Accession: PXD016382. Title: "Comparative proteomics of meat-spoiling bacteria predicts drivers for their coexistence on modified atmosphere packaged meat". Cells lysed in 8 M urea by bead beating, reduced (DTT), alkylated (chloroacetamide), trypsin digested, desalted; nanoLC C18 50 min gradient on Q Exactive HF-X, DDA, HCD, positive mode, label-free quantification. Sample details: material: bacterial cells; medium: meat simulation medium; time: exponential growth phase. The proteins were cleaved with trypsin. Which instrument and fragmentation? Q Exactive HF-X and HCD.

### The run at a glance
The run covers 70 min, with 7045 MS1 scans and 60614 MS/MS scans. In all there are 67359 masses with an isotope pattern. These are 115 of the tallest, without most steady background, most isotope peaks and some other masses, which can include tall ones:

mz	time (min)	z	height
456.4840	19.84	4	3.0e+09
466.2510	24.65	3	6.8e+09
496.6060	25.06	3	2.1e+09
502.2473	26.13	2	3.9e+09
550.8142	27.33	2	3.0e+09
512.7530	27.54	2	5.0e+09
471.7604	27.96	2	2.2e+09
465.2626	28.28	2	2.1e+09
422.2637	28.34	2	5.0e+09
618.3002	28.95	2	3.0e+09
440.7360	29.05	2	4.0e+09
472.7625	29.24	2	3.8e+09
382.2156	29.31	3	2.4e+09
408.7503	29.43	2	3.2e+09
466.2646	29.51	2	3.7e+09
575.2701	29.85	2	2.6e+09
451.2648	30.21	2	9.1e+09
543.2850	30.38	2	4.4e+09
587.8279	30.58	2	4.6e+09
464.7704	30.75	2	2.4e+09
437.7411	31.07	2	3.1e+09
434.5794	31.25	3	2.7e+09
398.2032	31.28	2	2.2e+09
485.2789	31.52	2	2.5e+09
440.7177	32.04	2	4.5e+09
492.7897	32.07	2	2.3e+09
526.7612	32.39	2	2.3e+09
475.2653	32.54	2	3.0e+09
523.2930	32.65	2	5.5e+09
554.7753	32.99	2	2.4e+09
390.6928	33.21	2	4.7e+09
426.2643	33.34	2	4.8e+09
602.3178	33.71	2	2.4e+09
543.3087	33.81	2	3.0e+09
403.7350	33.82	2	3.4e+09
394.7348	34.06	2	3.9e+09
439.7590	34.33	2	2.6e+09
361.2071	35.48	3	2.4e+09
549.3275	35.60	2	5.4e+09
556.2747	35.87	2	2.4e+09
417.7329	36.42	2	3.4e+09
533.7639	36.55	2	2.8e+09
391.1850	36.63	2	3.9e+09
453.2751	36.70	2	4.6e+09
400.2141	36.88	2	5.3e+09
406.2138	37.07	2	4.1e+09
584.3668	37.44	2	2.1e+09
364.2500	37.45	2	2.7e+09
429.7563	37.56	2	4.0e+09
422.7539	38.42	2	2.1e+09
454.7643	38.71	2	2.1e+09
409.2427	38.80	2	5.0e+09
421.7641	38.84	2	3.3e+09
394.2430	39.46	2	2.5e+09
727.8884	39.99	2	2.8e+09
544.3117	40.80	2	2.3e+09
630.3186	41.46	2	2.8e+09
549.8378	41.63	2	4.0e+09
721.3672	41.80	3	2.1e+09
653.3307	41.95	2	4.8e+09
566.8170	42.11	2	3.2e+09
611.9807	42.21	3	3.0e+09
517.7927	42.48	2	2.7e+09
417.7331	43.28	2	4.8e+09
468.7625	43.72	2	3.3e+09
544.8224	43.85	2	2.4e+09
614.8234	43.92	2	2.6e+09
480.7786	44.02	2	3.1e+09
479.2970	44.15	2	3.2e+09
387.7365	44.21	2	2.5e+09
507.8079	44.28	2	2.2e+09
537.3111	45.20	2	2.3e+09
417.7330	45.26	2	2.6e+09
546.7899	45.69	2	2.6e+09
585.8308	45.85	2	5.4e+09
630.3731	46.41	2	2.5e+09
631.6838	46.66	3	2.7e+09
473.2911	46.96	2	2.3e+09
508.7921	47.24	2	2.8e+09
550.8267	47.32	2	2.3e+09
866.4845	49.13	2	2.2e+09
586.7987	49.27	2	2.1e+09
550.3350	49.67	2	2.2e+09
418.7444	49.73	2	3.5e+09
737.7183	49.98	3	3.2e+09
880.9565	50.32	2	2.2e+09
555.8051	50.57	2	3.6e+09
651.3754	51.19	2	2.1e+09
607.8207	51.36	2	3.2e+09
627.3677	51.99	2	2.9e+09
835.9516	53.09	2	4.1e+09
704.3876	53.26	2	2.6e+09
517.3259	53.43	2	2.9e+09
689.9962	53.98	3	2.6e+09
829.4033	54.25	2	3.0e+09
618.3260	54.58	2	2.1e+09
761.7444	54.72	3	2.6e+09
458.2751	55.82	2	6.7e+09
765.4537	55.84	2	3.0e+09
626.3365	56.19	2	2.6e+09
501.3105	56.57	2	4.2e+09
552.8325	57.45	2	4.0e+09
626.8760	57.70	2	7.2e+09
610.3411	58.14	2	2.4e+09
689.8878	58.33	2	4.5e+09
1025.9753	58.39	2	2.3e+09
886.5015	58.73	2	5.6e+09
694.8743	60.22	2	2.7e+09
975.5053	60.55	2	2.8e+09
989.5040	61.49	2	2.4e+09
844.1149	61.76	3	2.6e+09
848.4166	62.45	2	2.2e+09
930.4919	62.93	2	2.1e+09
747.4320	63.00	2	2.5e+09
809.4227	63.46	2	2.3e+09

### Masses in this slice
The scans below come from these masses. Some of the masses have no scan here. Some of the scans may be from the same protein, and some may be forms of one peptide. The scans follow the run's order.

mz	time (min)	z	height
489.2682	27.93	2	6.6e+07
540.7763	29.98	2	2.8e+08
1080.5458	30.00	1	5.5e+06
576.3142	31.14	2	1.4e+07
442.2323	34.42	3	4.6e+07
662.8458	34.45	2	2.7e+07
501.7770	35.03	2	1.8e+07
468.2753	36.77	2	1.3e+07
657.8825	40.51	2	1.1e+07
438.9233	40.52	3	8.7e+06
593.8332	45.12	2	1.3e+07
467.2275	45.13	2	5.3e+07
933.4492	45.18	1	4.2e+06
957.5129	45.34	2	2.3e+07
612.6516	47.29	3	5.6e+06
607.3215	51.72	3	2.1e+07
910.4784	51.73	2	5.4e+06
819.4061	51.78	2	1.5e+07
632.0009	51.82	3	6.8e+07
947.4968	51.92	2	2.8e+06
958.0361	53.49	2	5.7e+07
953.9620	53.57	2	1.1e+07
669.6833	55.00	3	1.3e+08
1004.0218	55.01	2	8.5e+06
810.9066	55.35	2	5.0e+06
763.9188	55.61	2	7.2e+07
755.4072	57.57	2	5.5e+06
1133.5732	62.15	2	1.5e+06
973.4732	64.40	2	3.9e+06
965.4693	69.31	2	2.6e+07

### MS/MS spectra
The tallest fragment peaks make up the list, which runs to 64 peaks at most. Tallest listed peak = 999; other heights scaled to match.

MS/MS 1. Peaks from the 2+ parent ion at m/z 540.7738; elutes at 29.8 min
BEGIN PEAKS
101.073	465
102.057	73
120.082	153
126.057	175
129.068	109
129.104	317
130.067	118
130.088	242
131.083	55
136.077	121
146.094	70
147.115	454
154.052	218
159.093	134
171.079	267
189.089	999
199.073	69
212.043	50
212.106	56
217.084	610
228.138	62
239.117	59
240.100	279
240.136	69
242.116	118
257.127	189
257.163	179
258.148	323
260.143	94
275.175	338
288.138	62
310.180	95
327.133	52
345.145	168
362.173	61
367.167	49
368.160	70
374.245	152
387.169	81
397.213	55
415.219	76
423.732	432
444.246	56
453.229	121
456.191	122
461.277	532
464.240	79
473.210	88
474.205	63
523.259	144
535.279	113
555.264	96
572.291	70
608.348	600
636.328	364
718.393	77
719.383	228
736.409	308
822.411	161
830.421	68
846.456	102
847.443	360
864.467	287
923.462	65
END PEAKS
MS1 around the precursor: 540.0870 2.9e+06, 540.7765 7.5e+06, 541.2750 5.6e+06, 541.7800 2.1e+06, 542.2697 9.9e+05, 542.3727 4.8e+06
What each peak is: 147.115 (y1 +K); 275.175 (y2 +Q); 374.245 (y3 +V); 461.277 (y4 +S); 608.348 (y5 +F); 736.409 (y6 +Q); 864.467 (y7 +Q); 217.084 (b2 +SE); 345.145 (b3 +Q); 129.104 (y1-H2O); 130.088 (y1-NH3); 257.163 (y2-H2O); 258.148 (y2-NH3); 444.246 (y4-NH3); 718.393 (y6-H2O); 719.383 (y6-NH3); 846.456 (y7-H2O); 847.443 (y7-NH3); 423.732 (y7-H2O^2); 199.073 (b2-H2O); 327.133 (b3-H2O); 189.089 (a2); 228.138 (int. VQ); 257.127 (int. QQ); 101.073 (imm. Q); 102.057 (imm. E); 120.082 (imm. F)
Best match: SEQQFSVQK
P(correct): 90%
Also possible: none found

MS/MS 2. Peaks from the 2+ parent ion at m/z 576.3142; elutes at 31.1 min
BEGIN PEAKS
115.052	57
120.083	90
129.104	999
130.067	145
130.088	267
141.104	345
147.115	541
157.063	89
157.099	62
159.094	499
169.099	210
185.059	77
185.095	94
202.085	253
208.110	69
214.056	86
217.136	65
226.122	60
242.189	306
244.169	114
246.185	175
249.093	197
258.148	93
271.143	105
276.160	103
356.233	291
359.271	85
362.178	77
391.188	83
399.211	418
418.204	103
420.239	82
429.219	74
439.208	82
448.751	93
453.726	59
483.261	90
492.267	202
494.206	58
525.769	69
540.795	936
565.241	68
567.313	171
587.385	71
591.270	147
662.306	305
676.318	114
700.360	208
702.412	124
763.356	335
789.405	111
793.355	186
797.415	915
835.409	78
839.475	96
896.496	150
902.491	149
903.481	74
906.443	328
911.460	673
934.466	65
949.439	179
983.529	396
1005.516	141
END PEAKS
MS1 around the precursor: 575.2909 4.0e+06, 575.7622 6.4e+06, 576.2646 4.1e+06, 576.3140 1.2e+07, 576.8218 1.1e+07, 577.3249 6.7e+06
What each peak is: 147.115 (y1 +K); 246.185 (y2 +V); 359.271 (y3 +L); 587.385 (y5 +VE); 702.412 (y6 +D); 839.475 (y7 +H); 420.239 (y7^2); 896.496 (y8 +G); 448.751 (y8^2); 983.529 (y9 +S); 492.267 (y9^2); 540.795 (y10^2 +P); 169.099 (b2 +AP); 565.241 (b6); 793.355 (b8 +VE); 906.443 (b9 +L); 453.726 (b9^2); 1005.516 (b10 +V); 129.104 (y1-H2O); 130.088 (y1-NH3); 483.261 (y9-H2O^2); 141.104 (a2); 567.313 (p-H2O^2); 494.206 (int. PSGHD)
Best match: APSGHDVELVK
P(correct): 99%
Also possible: none found

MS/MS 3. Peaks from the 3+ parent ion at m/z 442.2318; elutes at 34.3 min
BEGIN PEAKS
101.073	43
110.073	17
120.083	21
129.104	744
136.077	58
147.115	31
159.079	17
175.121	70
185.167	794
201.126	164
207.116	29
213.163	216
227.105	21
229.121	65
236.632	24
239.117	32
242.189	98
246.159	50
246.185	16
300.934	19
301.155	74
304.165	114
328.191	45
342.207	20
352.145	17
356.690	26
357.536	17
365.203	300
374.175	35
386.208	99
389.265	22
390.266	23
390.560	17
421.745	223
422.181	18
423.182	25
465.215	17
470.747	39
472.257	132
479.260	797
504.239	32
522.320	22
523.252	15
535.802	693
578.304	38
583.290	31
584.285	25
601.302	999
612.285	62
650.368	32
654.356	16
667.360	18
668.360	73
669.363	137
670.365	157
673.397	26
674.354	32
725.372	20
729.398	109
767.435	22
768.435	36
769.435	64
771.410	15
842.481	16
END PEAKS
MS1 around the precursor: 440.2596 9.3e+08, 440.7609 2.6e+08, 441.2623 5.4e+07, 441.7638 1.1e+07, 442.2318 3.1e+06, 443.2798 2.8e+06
What each peak is: 175.121 (y1 +R); 246.159 (y2 +A); 472.257 (y4 +PE); 236.632 (y4^2); 239.117 (b2 +TH); 465.215 (b4 +PE); 612.285 (b5 +F); 725.372 (b6 +I); 583.290 (y5-NH3); 101.073 (imm. Q); 110.073 (imm. H); 120.083 (imm. F)
Best match: THPEFIQPEAR
P(correct): 90%
Also possible: none found

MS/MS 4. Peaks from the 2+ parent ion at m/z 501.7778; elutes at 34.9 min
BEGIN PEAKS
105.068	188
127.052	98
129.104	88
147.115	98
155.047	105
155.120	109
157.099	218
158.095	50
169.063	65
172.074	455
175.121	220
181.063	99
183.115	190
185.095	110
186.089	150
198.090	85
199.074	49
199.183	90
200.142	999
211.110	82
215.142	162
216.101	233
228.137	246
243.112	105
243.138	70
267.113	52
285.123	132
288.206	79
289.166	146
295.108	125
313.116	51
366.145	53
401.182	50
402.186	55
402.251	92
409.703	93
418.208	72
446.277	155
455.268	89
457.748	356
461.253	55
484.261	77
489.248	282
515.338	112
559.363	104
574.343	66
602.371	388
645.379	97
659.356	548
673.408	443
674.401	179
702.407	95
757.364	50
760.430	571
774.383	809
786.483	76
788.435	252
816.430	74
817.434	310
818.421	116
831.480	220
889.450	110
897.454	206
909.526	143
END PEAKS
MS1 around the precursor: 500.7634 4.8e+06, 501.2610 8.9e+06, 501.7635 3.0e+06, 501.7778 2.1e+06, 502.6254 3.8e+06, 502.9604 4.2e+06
What each peak is: 175.121 (y1 +R); 288.206 (y2 +L); 402.251 (y3 +N); 515.338 (y4 +L); 602.371 (y5 +S); 673.408 (y6 +A); 831.480 (y8 +AS); 172.074 (b2 +GN); 243.112 (b3 +A); 401.182 (b5 +SA); 158.095 (y1-NH3); 155.047 (b2-NH3); 313.116 (b4-NH3)
Best match: GNASASLNLR
P(correct): 99%
Also possible: none found
Looks chimeric with: NLDGLAENR [z=2] - 228.137 (b2); 289.166 (y2); 418.208 (y3); 489.248 (y4); 659.356 (y6); 774.383 (y7)

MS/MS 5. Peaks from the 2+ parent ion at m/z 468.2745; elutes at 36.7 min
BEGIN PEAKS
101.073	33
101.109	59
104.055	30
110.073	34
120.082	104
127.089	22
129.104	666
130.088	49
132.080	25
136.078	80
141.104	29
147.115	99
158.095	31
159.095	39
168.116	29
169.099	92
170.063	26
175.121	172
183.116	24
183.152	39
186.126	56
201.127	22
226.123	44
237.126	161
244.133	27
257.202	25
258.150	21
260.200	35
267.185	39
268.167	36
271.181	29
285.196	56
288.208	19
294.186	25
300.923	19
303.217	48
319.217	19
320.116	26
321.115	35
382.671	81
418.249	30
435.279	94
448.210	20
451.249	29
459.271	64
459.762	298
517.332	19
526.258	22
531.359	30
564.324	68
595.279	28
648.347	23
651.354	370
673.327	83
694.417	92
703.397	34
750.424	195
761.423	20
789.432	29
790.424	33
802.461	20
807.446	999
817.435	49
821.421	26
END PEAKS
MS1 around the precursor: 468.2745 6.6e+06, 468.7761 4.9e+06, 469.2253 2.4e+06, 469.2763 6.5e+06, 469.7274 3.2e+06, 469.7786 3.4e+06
What each peak is: 175.121 (y1 +R); 288.208 (y2 +L); 435.279 (y3 +F); 564.324 (y4 +E); 651.354 (y5 +S); 750.424 (y6 +V); 807.446 (y7 +G); 186.126 (b2 +KG); 285.196 (b3 +V); 648.347 (b6 +SEF); 761.423 (b7 +L); 158.095 (y1-NH3); 271.181 (y2-NH3); 418.249 (y3-NH3); 789.432 (y7-H2O); 790.424 (y7-NH3); 168.116 (b2-H2O); 169.099 (b2-NH3); 267.185 (b3-H2O); 268.167 (b3-NH3); 101.109 (a1); 257.202 (a3); 459.271 (p-H2O^2); 459.762 (p-NH3^2); 226.123 (int. GVS-H2O); 244.133 (int. GVS); 120.082 (imm. F)
Best match: KGVSEFLR
P(correct): 99%
Also possible: none found

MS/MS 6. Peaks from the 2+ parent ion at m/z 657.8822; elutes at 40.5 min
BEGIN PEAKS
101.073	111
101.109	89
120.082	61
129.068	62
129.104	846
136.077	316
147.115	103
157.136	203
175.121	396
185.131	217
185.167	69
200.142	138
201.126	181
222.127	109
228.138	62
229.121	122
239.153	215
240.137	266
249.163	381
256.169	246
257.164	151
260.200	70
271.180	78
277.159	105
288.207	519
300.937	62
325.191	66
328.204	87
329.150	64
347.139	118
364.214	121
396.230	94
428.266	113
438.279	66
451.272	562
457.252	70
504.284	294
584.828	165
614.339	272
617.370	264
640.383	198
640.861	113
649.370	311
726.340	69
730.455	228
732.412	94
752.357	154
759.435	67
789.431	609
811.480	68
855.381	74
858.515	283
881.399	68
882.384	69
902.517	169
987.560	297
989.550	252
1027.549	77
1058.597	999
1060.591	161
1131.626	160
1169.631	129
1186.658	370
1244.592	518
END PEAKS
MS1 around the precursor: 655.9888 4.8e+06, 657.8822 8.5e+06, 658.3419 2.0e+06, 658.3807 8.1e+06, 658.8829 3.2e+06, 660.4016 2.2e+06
What each peak is: 175.121 (y1 +R); 288.207 (y2 +I); 504.284 (y4 +SE); 617.370 (y5 +I); 730.455 (y6 +L); 858.515 (y7 +Q); 987.560 (y8 +E); 1058.597 (y9 +A); 1186.658 (y10 +Q); 257.164 (b2 +KQ); 328.204 (b3 +A); 811.480 (b7); 1027.549 (b9 +SE); 271.180 (y2-NH3); 1169.631 (y10-NH3); 584.828 (y10-H2O^2); 239.153 (b2-H2O); 240.137 (b2-NH3); 101.109 (a1); 649.370 (p-NH3^2); 201.126 (int. IS); 329.150 (int. QAE); 101.073 (imm. Q)
Best match: KQAEQLISEIR
P(correct): 99%
Also possible: none found
Looks chimeric with: AIAASIGSNASVVR [z=2] - 185.131 (b2); 256.169 (b3); 732.412 (y7); 789.431 (y8); 902.517 (y9); 989.550 (y10); 1060.591 (y11); 1131.626 (y12)

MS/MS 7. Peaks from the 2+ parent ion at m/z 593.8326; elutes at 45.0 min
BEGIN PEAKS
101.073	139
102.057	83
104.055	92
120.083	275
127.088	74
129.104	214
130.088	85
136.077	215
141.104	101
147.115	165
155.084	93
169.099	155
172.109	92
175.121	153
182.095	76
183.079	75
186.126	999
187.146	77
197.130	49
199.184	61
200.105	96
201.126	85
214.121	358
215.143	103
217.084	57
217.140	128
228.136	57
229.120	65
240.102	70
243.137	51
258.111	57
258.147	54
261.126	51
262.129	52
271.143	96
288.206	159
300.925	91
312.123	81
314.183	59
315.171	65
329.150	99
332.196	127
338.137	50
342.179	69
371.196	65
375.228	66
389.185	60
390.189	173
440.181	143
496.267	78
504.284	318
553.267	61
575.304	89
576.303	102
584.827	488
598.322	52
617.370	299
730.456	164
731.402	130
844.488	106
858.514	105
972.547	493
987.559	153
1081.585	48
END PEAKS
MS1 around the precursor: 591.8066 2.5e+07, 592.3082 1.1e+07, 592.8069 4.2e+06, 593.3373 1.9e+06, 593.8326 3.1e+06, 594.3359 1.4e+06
Against scan 6, the neutral mass is about 128.10 Da lighter. Recurring here: that scan's y1, y2, y4, y5, y6, y7 and y8. Moved by the same mass: that scan's b3 to 200.105 (b2 here).
What each peak is: 175.121 (y1 +R); 288.206 (y2 +I); 504.284 (y4 +SE); 617.370 (y5 +I); 730.456 (y6 +L); 858.514 (y7 +Q); 987.559 (y8 +E); 200.105 (b2 +QA); 329.150 (b3 +E); 182.095 (b2-H2O); 183.079 (b2-NH3); 312.123 (b3-NH3); 440.181 (b4-NH3); 553.267 (b5-NH3); 101.073 (a1); 172.109 (a2); 584.827 (p-H2O^2); 371.196 (int. EQL); 102.057 (imm. E)
Best match: QAEQLISEIR
P(correct): 99%
Also possible: none found

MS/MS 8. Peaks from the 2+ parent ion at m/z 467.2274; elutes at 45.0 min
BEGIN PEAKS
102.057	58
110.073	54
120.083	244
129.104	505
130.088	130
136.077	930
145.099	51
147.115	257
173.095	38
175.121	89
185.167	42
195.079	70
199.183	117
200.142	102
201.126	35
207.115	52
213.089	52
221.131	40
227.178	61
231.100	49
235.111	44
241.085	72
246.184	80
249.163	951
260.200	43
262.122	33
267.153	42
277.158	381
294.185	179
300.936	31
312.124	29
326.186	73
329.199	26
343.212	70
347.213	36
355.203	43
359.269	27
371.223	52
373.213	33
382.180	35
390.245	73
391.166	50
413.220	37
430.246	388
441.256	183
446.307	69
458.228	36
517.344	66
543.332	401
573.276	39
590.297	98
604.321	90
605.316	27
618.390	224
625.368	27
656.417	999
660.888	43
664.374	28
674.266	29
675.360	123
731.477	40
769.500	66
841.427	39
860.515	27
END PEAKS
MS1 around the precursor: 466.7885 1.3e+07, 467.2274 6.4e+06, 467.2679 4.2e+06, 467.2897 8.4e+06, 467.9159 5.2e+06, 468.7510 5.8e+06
What each peak is: 147.115 (y1 +K); 294.185 (y2 +F); 441.256 (y3 +F); 604.321 (y4 +Y); 675.360 (y5 +A); 129.104 (y1-H2O); 130.088 (y1-NH3); 277.158 (y2-NH3); 241.085 (b2-H2O); 312.124 (b3-H2O); 102.057 (a1); 231.100 (a2); 382.180 (int. AYF); 120.083 (imm. F); 136.077 (imm. Y)
Best match: EEAYFFK
P(correct): 99%
Also possible: none found

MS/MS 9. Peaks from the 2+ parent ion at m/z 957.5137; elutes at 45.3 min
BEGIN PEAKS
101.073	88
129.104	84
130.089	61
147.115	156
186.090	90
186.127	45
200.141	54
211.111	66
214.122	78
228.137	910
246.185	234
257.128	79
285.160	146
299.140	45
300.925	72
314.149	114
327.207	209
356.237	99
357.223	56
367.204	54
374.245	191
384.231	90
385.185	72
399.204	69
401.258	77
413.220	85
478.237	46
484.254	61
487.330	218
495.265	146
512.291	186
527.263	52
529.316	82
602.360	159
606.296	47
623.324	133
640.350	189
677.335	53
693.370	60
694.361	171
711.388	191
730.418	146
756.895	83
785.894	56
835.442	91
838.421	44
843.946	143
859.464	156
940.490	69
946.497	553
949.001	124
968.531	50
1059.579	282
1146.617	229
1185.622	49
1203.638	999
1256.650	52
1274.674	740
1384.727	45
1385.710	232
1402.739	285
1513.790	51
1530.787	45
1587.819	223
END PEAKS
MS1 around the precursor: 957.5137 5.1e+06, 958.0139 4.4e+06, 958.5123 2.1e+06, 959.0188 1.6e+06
What each peak is: 147.115 (y1 +K); 246.185 (y2 +V); 374.245 (y3 +Q); 487.330 (y4 +L); 602.360 (y5 +D); 730.418 (y6 +Q); 859.464 (y7 +E); 946.497 (y8 +S); 1059.579 (y9 +L); 1146.617 (y10 +S); 1203.638 (y11 +G); 1274.674 (y12 +A); 1402.739 (y13 +Q); 1530.787 (y14 +Q); 1587.819 (y15 +G); 843.946 (y16^2 +V); 228.137 (b2 +LN); 327.207 (b3 +V); 384.231 (b4 +G); 512.291 (b5 +Q); 640.350 (b6 +Q); 711.388 (b7 +A); 968.531 (b10 +GSL); 129.104 (y1-H2O); 130.089 (y1-NH3); 356.237 (y3-H2O); 1185.622 (y11-H2O); 1384.727 (y13-H2O); 1385.710 (y13-NH3); 756.895 (y14-H2O^2); 785.894 (y15-NH3^2); 835.442 (y16-NH3^2); 211.111 (b2-NH3); 367.204 (b4-NH3); 495.265 (b5-NH3); 623.324 (b6-NH3); 694.361 (b7-NH3); 838.421 (b9-NH3); 200.141 (a2); 949.001 (p-NH3^2); 186.090 (int. GQ); 186.127 (int. NV-CO); 214.122 (int. NV); 257.128 (int. QQ); 285.160 (int. VGQ); 314.149 (int. GQQ); 385.185 (int. GQQA); 399.204 (int. NVGQ); 413.220 (int. VGQQ); 101.073 (imm. Q)
Best match: LNVGQQAGSLSEQDLQVK
P(correct): 99%
Also possible: none found

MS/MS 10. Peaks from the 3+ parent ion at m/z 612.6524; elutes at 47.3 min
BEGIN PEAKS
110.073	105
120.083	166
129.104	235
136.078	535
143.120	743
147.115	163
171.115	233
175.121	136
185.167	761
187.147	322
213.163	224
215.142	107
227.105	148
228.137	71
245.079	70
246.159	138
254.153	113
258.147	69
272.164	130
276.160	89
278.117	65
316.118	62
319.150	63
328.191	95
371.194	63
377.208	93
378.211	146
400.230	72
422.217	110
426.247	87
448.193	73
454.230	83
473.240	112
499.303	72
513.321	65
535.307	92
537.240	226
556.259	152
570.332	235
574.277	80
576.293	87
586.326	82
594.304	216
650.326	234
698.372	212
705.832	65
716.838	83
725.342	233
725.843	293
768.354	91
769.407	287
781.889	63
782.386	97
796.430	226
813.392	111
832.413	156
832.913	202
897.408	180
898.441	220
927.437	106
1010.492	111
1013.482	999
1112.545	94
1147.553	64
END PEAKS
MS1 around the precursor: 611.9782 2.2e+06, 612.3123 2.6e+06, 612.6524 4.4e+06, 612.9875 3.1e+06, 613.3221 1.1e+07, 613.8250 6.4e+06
What each peak is: 147.115 (y1 +K); 422.217 (y4 +GM[Oxidation]A); 537.240 (y5 +D); 650.326 (y6 +L); 813.392 (y7 +Y); 927.437 (y8 +N); 570.332 (b6); 796.430 (b8 +PE); 129.104 (y1-H2O); 473.240 (y5-CH4SO); 586.326 (y6-CH4SO); 254.153 (b3-NH3); 136.078 (imm. Y)
Best match: AKAEGIPEINYLDGM[Oxidation]AK
P(correct): 90%
Also possible: none found
Looks chimeric with: LVDEAYNFVR [z=2] - 175.121 (y1); 213.163 (b2); 328.191 (b3); 535.307 (y4); 698.372 (y5); 769.407 (y6); 1013.482 (y8); 1112.545 (y9)

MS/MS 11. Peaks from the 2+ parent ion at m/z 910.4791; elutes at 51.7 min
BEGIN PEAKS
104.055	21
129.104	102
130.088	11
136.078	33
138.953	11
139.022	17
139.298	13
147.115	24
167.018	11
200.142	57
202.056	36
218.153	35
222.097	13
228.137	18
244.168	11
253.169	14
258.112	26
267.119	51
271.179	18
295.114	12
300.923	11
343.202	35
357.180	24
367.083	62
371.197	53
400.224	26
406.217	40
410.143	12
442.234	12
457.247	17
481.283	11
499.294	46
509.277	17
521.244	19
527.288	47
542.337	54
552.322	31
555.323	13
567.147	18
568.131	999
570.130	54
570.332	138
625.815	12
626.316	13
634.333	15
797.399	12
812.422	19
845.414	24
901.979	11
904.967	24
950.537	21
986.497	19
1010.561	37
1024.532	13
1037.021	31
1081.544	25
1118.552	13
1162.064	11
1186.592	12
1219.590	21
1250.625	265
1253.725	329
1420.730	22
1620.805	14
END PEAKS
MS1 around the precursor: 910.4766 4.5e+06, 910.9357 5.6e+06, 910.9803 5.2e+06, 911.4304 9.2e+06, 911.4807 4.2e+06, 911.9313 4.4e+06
Compared with scan 10, this peptide measures about 15.99 Da lighter. The peaks in common include scan 10's b6 and y1. Moved by the same mass: that scan's y4 to 406.217, y5 to 521.244, y6 to 634.333, y7 to 797.399.
What each peak is: 147.115 (y1 +K); 218.153 (y2 +A); 406.217 (y4 +GM); 521.244 (y5 +D); 634.333 (y6 +L); 797.399 (y7 +Y); 1024.532 (y9 +IN); 1250.625 (y11 +PE); 625.815 (y11^2); 1420.730 (y13 +GI); 1620.805 (y15 +AE); 200.142 (b2 +AK); 271.179 (b3 +A); 400.224 (b4 +E); 457.247 (b5 +G); 570.332 (b6 +I); 129.104 (y1-H2O); 130.088 (y1-NH3); 253.169 (b3-H2O); 552.322 (b6-H2O); 542.337 (a6); 258.112 (int. AEG); 357.180 (int. EIN); 371.197 (int. AEGI); 104.055 (imm. M); 136.078 (imm. Y); 626.316 (y11^2 M+1)
Best match: AKAEGIPEINYLDGMAK
P(correct): 99%
Also possible: none found

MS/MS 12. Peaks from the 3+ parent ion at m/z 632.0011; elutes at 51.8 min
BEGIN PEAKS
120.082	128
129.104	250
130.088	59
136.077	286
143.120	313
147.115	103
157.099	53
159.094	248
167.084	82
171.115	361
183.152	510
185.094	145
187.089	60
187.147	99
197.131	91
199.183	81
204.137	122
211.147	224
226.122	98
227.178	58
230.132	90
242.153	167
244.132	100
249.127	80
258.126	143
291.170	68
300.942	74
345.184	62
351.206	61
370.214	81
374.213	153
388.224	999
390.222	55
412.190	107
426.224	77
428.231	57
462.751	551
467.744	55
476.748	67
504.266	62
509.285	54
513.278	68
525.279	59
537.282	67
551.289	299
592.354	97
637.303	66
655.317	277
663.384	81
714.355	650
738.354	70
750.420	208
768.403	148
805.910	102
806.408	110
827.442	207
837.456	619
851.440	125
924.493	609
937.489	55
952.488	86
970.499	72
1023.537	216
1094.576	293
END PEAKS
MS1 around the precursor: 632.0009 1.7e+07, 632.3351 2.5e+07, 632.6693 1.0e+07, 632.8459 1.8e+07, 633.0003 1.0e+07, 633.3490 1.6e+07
What each peak is: 147.115 (y1 +K); 204.137 (y2 +G); 291.170 (y3 +S); 388.224 (y4 +P); 551.289 (y5 +Y); 714.355 (y6 +Y); 827.442 (y7 +I); 924.493 (y8 +P); 462.751 (y8^2); 513.278 (y9^2 +T); 244.132 (b2 +DK); 345.184 (b3 +T); 655.317 (b5 +FY); 768.403 (b6 +I); 970.499 (b8 +TT); 129.104 (y1-H2O); 130.088 (y1-NH3); 370.214 (y4-H2O); 504.266 (y9-H2O^2); 226.122 (b2-H2O); 637.303 (b5-H2O); 851.440 (b7-H2O); 426.224 (b7-H2O^2); 952.488 (b8-H2O); 476.748 (b8-H2O^2); 525.279 (b9-H2O^2); 157.099 (int. PS-CO); 167.084 (int. PS-H2O); 183.152 (int. PI-CO); 185.094 (int. PS); 211.147 (int. PI); 249.127 (int. TF); 374.213 (int. PIY); 412.190 (int. TFY); 120.082 (imm. F); 136.077 (imm. Y)
Best match: DKTFYITTPIYYPSGK
P(correct): 99%
Also possible: none found

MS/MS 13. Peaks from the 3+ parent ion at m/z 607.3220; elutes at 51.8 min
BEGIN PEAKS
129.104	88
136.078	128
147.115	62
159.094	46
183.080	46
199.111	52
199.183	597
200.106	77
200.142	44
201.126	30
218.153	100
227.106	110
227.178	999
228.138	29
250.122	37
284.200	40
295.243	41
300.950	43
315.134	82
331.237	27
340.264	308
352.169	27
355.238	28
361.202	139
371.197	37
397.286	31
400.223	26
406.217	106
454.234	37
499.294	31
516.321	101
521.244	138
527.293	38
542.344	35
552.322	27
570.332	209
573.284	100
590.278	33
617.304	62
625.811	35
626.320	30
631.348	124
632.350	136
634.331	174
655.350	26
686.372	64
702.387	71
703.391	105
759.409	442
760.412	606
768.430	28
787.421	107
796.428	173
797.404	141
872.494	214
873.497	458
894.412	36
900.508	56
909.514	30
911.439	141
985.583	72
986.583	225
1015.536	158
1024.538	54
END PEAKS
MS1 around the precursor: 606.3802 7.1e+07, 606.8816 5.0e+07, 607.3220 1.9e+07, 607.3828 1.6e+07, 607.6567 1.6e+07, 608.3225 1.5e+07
Same neutral mass as scan 11, at another charge and at about the same time. Shared peaks include that scan's b4, b6, y1, y2, y4, y5, y6 and y11^2.
What each peak is: 147.115 (y1 +K); 218.153 (y2 +A); 406.217 (y4 +GM); 521.244 (y5 +D); 634.331 (y6 +L); 911.439 (y8 +NY); 625.811 (y11^2 +PEI); 200.142 (b2 +AK); 400.223 (b4 +AE); 570.332 (b6 +GI); 796.428 (b8 +PE); 909.514 (b9 +I); 129.104 (y1-H2O); 201.126 (y2-NH3); 617.304 (y6-NH3); 894.412 (y8-NH3); 552.322 (b6-H2O); 768.430 (a8); 136.078 (imm. Y)
Best match: AKAEGIPEINYLDGMAK
P(correct): 99%
Also possible: none found
Looks chimeric with: AQDLTLPDWR [z=2] - 200.106 (b2); 315.134 (b3); 361.202 (y2); 573.284 (y4); 686.372 (y5); 787.421 (y6); 900.508 (y7); 1015.536 (y8)

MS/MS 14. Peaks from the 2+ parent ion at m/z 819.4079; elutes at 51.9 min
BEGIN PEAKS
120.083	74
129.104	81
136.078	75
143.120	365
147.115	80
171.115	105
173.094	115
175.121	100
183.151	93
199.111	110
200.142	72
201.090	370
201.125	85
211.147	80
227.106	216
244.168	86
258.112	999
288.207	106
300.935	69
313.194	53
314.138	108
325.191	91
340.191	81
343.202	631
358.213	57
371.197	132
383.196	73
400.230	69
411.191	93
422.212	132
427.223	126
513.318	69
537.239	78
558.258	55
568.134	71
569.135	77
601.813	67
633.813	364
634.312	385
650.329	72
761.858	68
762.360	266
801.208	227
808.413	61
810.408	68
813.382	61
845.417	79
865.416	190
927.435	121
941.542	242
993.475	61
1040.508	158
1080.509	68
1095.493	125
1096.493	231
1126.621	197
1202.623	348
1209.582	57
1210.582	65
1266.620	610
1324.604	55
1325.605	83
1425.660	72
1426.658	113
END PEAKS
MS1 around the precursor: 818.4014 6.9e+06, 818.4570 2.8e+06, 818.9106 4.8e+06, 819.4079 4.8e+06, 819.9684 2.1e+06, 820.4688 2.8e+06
What each peak is: 147.115 (y1 +K); 422.212 (y4 +GM[Oxidation]A); 537.239 (y5 +D); 650.329 (y6 +L); 927.435 (y8 +NY); 1266.620 (y11 +PEI); 633.813 (y11^2); 201.090 (b2 +AE); 258.112 (b3 +G); 371.197 (b4 +I); 129.104 (y1-H2O); 200.142 (y2-H2O); 201.125 (y2-NH3); 358.213 (y4-CH4SO); 1202.623 (y11-CH4SO); 601.813 (y11-CH4SO^2); 173.094 (a2); 343.202 (a4); 340.191 (int. IPE); 136.078 (imm. Y); 634.312 (y11^2 M+1)
Best match: AEGIPEINYLDGM[Oxidation]AK selected as M+1
P(correct): 99%
Also possible: none found

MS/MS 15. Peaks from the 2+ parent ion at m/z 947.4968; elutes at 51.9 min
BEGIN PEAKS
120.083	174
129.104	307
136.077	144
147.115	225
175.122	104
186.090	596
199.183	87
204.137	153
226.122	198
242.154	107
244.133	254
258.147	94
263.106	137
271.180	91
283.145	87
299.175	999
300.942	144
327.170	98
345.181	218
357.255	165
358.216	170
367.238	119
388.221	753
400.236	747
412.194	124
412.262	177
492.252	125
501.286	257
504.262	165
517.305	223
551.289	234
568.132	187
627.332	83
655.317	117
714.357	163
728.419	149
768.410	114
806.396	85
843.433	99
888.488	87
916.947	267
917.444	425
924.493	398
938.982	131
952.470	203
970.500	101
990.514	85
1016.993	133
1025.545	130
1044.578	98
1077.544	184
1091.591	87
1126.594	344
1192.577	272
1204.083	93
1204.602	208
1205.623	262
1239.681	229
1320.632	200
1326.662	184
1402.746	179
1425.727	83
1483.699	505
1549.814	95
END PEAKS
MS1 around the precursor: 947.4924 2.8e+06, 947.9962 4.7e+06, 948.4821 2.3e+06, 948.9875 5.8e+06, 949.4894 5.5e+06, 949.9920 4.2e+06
Same neutral mass as scan 12, in a different charge state and at about the same time. Recurring here: that scan's b6, b8, y1, y2, y4, y5, y6 and y8.
What each peak is: 147.115 (y1 +K); 204.137 (y2 +G); 388.221 (y4 +PS); 551.289 (y5 +Y); 714.357 (y6 +Y); 924.493 (y8 +PI); 1025.545 (y9 +T); 1126.594 (y10 +T); 1239.681 (y11 +I); 1402.746 (y12 +Y); 1549.814 (y13 +F); 244.133 (b2 +DK); 345.181 (b3 +T); 492.252 (b4 +F); 655.317 (b5 +Y); 768.410 (b6 +I); 970.500 (b8 +TT); 129.104 (y1-H2O); 226.122 (b2-H2O); 327.170 (b3-H2O); 938.982 (p-NH3^2); 412.194 (int. TFY); 120.083 (imm. F); 136.077 (imm. Y)
Best match: DKTFYITTPIYYPSGK
P(correct): 99%
Also possible: none found

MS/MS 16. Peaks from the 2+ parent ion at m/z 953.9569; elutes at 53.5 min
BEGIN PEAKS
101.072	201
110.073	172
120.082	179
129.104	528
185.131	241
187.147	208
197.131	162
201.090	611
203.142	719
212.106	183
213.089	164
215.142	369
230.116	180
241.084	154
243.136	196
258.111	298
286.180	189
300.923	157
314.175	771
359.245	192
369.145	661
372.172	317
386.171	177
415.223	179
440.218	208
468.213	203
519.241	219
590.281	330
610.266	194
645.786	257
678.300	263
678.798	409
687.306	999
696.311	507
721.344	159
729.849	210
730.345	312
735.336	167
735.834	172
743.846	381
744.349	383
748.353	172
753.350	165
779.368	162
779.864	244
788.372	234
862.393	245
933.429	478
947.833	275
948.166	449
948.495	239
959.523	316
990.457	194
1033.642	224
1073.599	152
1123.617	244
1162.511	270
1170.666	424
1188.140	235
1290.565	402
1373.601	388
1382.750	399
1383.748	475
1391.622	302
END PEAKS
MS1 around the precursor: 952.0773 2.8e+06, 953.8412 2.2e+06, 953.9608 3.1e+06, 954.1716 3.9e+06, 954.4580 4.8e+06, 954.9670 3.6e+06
What each peak is: 203.142 (y2 +LA); 372.172 (b3 +SFH); 519.241 (b4 +F); 590.281 (b5 +A); 748.353 (b7 +SA); 862.393 (b8 +N); 933.429 (b9 +A); 990.457 (b10 +G); 1162.511 (b12 +GD); 610.266 (b13^2 +G); 1290.565 (b14 +A); 645.786 (b14^2); 1391.622 (b15 +T); 696.311 (b15^2); 788.372 (b17^2 +IA); 185.131 (y2-H2O); 314.175 (y3-H2O); 730.345 (b7-H2O); 1373.601 (b15-H2O); 687.306 (b15-H2O^2); 743.846 (b16-H2O^2); 779.368 (b17-H2O^2); 779.864 (b17-NH3^2); 187.147 (int. TI-CO); 197.131 (int. TI-H2O); 201.090 (int. AE); 212.106 (int. ASA-H2O); 215.142 (int. TI); 230.116 (int. ASA); 243.136 (int. EL); 286.180 (int. ATI); 415.223 (int. TIAE); 110.073 (imm. H); 120.082 (imm. F); 744.349 (b16-H2O^2 M+1)
Best match: SFHFASANAGGDGATIAELA
P(correct): 90%
Also possible: none found

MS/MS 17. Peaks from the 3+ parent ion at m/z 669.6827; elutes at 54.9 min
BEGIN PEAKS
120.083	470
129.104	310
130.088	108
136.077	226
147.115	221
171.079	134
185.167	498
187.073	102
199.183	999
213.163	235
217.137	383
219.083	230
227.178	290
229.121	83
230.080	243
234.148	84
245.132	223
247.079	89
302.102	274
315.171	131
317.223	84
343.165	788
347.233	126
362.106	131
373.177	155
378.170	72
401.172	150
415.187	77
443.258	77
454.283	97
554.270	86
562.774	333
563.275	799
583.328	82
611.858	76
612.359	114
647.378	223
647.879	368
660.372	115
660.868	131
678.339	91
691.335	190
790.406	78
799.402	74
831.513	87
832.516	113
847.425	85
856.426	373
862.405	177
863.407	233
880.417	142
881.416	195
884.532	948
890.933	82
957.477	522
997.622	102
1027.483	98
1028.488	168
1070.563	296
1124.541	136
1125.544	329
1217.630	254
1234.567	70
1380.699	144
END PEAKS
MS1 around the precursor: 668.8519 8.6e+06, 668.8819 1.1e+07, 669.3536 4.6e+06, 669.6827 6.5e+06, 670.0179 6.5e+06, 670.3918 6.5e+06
What each peak is: 147.115 (y1 +K); 317.223 (y3 +GL); 454.283 (y4 +H); 583.328 (y5 +E); 799.402 (y7 +TD); 856.426 (y8 +G); 957.477 (y9 +T); 1070.563 (y10 +L); 1217.630 (y11 +F); 1380.699 (y12 +Y); 890.933 (y16^2); 227.178 (b2 +LL); 790.406 (b7); 129.104 (y1-H2O); 130.088 (y1-NH3); 199.183 (a2); 302.102 (int. GED); 378.170 (int. DVY); 401.172 (int. GEDV); 415.187 (int. LGED); 120.083 (imm. F); 136.077 (imm. Y)
Best match: LLGEDVYFLTGTDEHGLK
P(correct): 99%
Also possible: none found
Looks chimeric with: NDLIPNLVNTVK [z=2] - 230.080 (b2); 343.165 (b3); 347.233 (y3); 884.532 (y8); 997.622 (y9)

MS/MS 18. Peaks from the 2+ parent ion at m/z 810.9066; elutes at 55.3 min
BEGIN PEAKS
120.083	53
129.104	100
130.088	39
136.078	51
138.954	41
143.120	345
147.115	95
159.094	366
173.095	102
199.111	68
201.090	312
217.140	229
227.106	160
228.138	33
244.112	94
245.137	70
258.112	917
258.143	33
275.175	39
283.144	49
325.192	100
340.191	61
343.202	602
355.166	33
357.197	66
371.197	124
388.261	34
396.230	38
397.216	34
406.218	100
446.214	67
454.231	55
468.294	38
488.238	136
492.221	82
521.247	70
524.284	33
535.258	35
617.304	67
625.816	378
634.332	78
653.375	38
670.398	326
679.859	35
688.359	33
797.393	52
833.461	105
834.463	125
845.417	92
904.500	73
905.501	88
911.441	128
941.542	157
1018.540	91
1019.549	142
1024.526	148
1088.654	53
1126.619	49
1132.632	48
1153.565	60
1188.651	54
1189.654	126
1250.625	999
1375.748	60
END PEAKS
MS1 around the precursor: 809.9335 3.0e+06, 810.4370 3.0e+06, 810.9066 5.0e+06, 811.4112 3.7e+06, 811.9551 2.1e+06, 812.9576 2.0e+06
Compared with scan 11, this peptide measures about 199.14 Da lighter. Recurring here: that scan's y1, y4, y5, y6, y7, y9, y11 and y11^2. Moved by the same mass: scan 11's b6 to 371.197 (b4 here).
What each peak is: 147.115 (y1 +K); 406.218 (y4 +GMA); 521.247 (y5 +D); 634.332 (y6 +L); 797.393 (y7 +Y); 911.441 (y8 +N); 1024.526 (y9 +I); 1153.565 (y10 +E); 1250.625 (y11 +P); 625.816 (y11^2); 201.090 (b2 +AE); 258.112 (b3 +G); 371.197 (b4 +I); 129.104 (y1-H2O); 130.088 (y1-NH3); 617.304 (y6-NH3); 173.095 (a2); 343.202 (a4); 199.111 (int. PE-CO); 227.106 (int. PE); 228.138 (int. IN); 340.191 (int. IPE); 397.216 (int. EGIP); 136.078 (imm. Y)
Best match: AEGIPEINYLDGMAK
P(correct): 90%
Also possible: none found

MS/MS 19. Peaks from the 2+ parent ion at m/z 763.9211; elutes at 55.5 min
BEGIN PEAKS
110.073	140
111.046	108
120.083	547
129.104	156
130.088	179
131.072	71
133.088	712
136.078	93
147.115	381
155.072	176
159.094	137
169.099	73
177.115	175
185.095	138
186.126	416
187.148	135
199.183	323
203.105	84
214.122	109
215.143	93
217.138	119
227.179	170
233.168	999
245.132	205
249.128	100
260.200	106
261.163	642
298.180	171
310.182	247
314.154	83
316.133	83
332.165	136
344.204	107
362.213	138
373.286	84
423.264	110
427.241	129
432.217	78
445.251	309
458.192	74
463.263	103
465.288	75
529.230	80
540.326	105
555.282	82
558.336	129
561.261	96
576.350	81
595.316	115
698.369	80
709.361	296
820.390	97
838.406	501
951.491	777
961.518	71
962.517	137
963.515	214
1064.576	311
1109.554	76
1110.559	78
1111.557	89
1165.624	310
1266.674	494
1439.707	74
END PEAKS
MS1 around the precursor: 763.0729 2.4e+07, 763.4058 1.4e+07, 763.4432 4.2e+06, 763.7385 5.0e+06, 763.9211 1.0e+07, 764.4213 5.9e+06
What each peak is: 147.115 (y1 +K); 310.182 (y2 +Y); 423.264 (y3 +I); 595.316 (y5 +GD); 709.361 (y6 +N); 838.406 (y7 +E); 951.491 (y8 +L); 1064.576 (y9 +L); 1165.624 (y10 +T); 1266.674 (y11 +T); 261.163 (b2 +IF); 362.213 (b3 +T); 463.263 (b4 +T); 576.350 (b5 +L); 129.104 (y1-H2O); 130.088 (y1-NH3); 820.390 (y7-H2O); 698.369 (y12-H2O^2); 344.204 (b3-H2O); 445.251 (b4-H2O); 558.336 (b5-H2O); 233.168 (a2); 185.095 (int. TT-H2O); 187.148 (int. TL-CO); 199.183 (int. LL-CO); 203.105 (int. TT); 215.143 (int. TL); 227.179 (int. LL); 249.128 (int. FT); 120.083 (imm. F); 136.078 (imm. Y)
Best match: IFTTLLENGDIYK
P(correct): 99%
Also possible: none found

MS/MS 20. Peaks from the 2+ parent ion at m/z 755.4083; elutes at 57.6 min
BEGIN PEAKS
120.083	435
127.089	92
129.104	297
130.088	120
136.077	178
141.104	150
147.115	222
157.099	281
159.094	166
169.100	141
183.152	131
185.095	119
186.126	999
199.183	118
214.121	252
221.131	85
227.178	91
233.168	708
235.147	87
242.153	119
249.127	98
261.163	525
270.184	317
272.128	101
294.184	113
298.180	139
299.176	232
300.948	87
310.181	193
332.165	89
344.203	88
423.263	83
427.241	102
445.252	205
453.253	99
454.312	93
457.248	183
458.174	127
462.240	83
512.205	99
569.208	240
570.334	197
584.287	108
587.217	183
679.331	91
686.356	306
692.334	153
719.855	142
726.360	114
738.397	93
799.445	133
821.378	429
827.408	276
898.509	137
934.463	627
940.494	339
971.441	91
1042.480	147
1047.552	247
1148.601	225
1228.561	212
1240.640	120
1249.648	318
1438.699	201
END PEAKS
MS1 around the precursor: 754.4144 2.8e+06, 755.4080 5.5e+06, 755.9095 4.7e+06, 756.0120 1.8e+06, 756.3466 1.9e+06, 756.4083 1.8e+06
Compared with scan 19, the neutral mass is about 17.03 Da lighter. The peaks in common include scan 19's b2, y1, y2 and y3. Shifted by that mass: scan 19's y6 to 692.334, y7 to 821.378, y8 to 934.463, y9 to 1047.552, y10 to 1148.601.
What each peak is: 147.115 (y1 +K); 310.181 (y2 +Y); 423.263 (y3 +I); 692.334 (y6 +N[Ammonia-loss]GD); 821.378 (y7 +E); 934.463 (y8 +L); 1047.552 (y9 +L); 1148.601 (y10 +T); 1249.648 (y11 +T); 261.163 (b2 +IF); 129.104 (y1-H2O); 130.088 (y1-NH3); 344.203 (b3-H2O); 445.252 (b4-H2O); 233.168 (a2); 120.083 (imm. F); 136.077 (imm. Y)
Best match: IFTTLLEN[Ammonia-loss]GDIYK
P(correct): 70%
Also possible: none found

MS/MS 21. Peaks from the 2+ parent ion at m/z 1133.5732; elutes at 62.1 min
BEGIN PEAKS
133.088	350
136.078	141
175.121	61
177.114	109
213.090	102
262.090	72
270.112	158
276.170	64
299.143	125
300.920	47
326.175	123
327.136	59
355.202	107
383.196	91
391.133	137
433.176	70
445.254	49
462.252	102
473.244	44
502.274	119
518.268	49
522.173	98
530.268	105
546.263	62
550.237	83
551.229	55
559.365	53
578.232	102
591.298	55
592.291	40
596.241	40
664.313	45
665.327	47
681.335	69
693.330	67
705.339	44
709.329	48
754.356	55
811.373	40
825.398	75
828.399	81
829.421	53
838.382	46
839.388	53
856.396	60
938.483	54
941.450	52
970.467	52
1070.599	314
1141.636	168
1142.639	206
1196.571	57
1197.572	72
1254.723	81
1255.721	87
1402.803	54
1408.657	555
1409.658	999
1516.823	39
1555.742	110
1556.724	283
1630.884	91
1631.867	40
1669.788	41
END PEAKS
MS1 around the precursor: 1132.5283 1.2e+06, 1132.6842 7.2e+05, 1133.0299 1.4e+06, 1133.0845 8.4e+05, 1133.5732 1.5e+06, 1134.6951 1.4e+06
What each peak is: 175.121 (y1 +R); 276.170 (y2 +T); 559.365 (y5 +LAV); 1070.599 (y10); 1141.636 (y11 +A); 1254.723 (y12 +I); 262.090 (b2 +M[Oxidation]N); 391.133 (b3 +E); 522.173 (b4 +M); 327.136 (b3-CH4SO); 1142.639 (y11 M+1); 1255.721 (y12 M+1)
Best match: M[Oxidation]NEMINNFIAPGLEDLAVTR selected as M+2
P(correct): 45%
Also possible: M[Oxidation]NEMINN[Deamidated]FIAPGLEDLAVTR selected as M+1 30%; M[Oxidation]NEMIN[Deamidated]NFIAPGLEDLAVTR selected as M+1 15%
The extra dalton could be deamidation or an isotope peak.

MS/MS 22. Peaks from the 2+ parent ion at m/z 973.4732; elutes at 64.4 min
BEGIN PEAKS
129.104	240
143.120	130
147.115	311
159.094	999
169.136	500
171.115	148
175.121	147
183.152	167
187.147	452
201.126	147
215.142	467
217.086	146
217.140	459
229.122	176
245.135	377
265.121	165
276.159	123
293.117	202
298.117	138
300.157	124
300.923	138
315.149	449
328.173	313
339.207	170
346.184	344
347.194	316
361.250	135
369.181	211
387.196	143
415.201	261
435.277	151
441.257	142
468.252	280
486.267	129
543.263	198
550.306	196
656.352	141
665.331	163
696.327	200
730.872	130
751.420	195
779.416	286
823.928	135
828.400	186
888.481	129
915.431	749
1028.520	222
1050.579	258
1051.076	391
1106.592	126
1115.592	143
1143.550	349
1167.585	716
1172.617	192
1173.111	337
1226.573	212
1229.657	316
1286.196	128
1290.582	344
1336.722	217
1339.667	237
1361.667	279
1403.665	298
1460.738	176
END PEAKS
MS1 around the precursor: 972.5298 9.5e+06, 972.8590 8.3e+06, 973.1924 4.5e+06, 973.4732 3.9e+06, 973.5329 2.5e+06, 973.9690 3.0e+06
What each peak is: 175.121 (y1 +R); 435.277 (y3 +FI); 550.306 (y4 +D); 665.331 (y5 +D); 828.400 (y6 +Y); 915.431 (y7 +S); 1028.520 (y8 +I); 1143.550 (y9 +D); 1290.582 (y10 +M[Oxidation]); 1403.665 (y11 +L); 229.122 (b2 +DL); 415.201 (b3 +W); 543.263 (b4 +Q); 656.352 (b5 +L); 1339.667 (y11-CH4SO); 201.126 (a2); 159.094 (imm. W)
Best match: DLWQLM[Oxidation]DISYDDFIR
P(correct): 90%
Also possible: none found

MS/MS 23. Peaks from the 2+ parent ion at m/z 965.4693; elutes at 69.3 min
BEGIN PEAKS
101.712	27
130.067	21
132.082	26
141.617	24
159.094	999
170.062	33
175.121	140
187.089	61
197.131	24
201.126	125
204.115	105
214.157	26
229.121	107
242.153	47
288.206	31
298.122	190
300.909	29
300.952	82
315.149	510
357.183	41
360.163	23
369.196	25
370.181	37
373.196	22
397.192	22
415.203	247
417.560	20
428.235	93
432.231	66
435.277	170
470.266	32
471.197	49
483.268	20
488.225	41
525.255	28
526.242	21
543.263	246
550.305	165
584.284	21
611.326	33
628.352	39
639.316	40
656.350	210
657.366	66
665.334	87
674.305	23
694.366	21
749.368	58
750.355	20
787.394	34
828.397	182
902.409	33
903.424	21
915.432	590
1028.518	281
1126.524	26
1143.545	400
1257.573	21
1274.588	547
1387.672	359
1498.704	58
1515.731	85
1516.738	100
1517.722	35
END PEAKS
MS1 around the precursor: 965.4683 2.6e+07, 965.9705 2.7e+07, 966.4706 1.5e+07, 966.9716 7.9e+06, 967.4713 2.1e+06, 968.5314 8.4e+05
Against scan 22, this peptide measures about 16.01 Da lighter. The peaks in common include scan 22's y1, y3, y4, y5, y6, y7, y8 and y9. Moved by the same mass: that scan's y10 to 1274.588, y11 to 1387.672.
What each peak is: 175.121 (y1 +R); 288.206 (y2 +I); 435.277 (y3 +F); 550.305 (y4 +D); 665.334 (y5 +D); 828.397 (y6 +Y); 915.432 (y7 +S); 1028.518 (y8 +I); 1143.545 (y9 +D); 1274.588 (y10 +M); 1387.672 (y11 +L); 1515.731 (y12 +Q); 229.121 (b2 +DL); 415.203 (b3 +W); 543.263 (b4 +Q); 656.350 (b5 +L); 787.394 (b6 +M); 1126.524 (y9-NH3); 1498.704 (y12-NH3); 749.368 (y12-H2O^2); 397.192 (b3-H2O); 525.255 (b4-H2O); 639.316 (b5-NH3); 201.126 (a2); 628.352 (a5); 214.157 (int. QL-CO); 242.153 (int. QL); 315.149 (int. WQ); 360.163 (int. LMD); 373.196 (int. QLM); 428.235 (int. LWQ); 488.225 (int. QLMD); 159.094 (imm. W); 1516.738 (y12 M+1)
Best match: DLWQLMDISYDDFIR
P(correct): 99%
Also possible: none found

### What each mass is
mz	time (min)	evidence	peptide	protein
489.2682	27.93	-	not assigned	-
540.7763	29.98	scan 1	SEQQFSVQK	metG
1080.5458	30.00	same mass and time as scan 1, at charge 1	SEQQFSVQK	metG
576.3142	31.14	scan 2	APSGHDVELVK	metG
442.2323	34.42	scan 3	THPEFIQPEAR	metG
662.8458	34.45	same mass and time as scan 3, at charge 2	THPEFIQPEAR	metG
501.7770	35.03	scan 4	GNASASLNLR	mutS2
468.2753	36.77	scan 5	KGVSEFLR	mutS2
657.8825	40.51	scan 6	KQAEQLISEIR	mutS2
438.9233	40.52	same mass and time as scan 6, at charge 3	KQAEQLISEIR	mutS2
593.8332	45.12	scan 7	QAEQLISEIR	mutS2
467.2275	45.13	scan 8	EEAYFFK	metG
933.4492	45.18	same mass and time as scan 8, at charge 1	EEAYFFK	metG
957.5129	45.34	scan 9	LNVGQQAGSLSEQDLQVK	mutS2
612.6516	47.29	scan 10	AKAEGIPEINYLDGM[Oxidation]AK	metG
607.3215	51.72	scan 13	AKAEGIPEINYLDGMAK	metG
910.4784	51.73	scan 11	AKAEGIPEINYLDGMAK	metG
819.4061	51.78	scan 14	AEGIPEINYLDGM[Oxidation]AK selected as M+1	metG
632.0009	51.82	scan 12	DKTFYITTPIYYPSGK	metG
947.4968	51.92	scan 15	DKTFYITTPIYYPSGK	metG
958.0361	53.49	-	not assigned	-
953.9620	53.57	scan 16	SFHFASANAGGDGATIAELA	mutS2
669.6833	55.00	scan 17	LLGEDVYFLTGTDEHGLK	metG
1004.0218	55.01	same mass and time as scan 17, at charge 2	LLGEDVYFLTGTDEHGLK	metG
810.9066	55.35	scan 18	AEGIPEINYLDGMAK	metG
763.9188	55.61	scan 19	IFTTLLENGDIYK	metG
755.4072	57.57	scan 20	IFTTLLEN[Ammonia-loss]GDIYK (uncertain)	metG, if the peptide is right
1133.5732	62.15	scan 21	M[Oxidation]NEMINNFIAPGLEDLAVTR selected as M+2 (uncertain)	metG
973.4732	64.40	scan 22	DLWQLM[Oxidation]DISYDDFIR	metG
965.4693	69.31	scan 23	DLWQLMDISYDDFIR	metG

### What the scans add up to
- Scans 1, 2, 3, 8, 10, 11, 12, 13, 14, 15, 17, 18, 19, 21, 22 and 23: 11 peptides of Methionine--tRNA ligase (metG, A0A9Q3XSQ8). These scans cover residues 27-51, 72-89, 94-110, 114-128, 141-153, 189-206 and 220-250 of its 703 residues. Scan 20 may belong here too.
- Scans 4, 5, 6, 7, 9 and 16: 6 peptides of Endonuclease MutS2 (mutS2, A0A9Q3XTJ0). These scans cover residues 586-596, 600-617, 720-729, 768-775 and 782-801 of its 801 residues.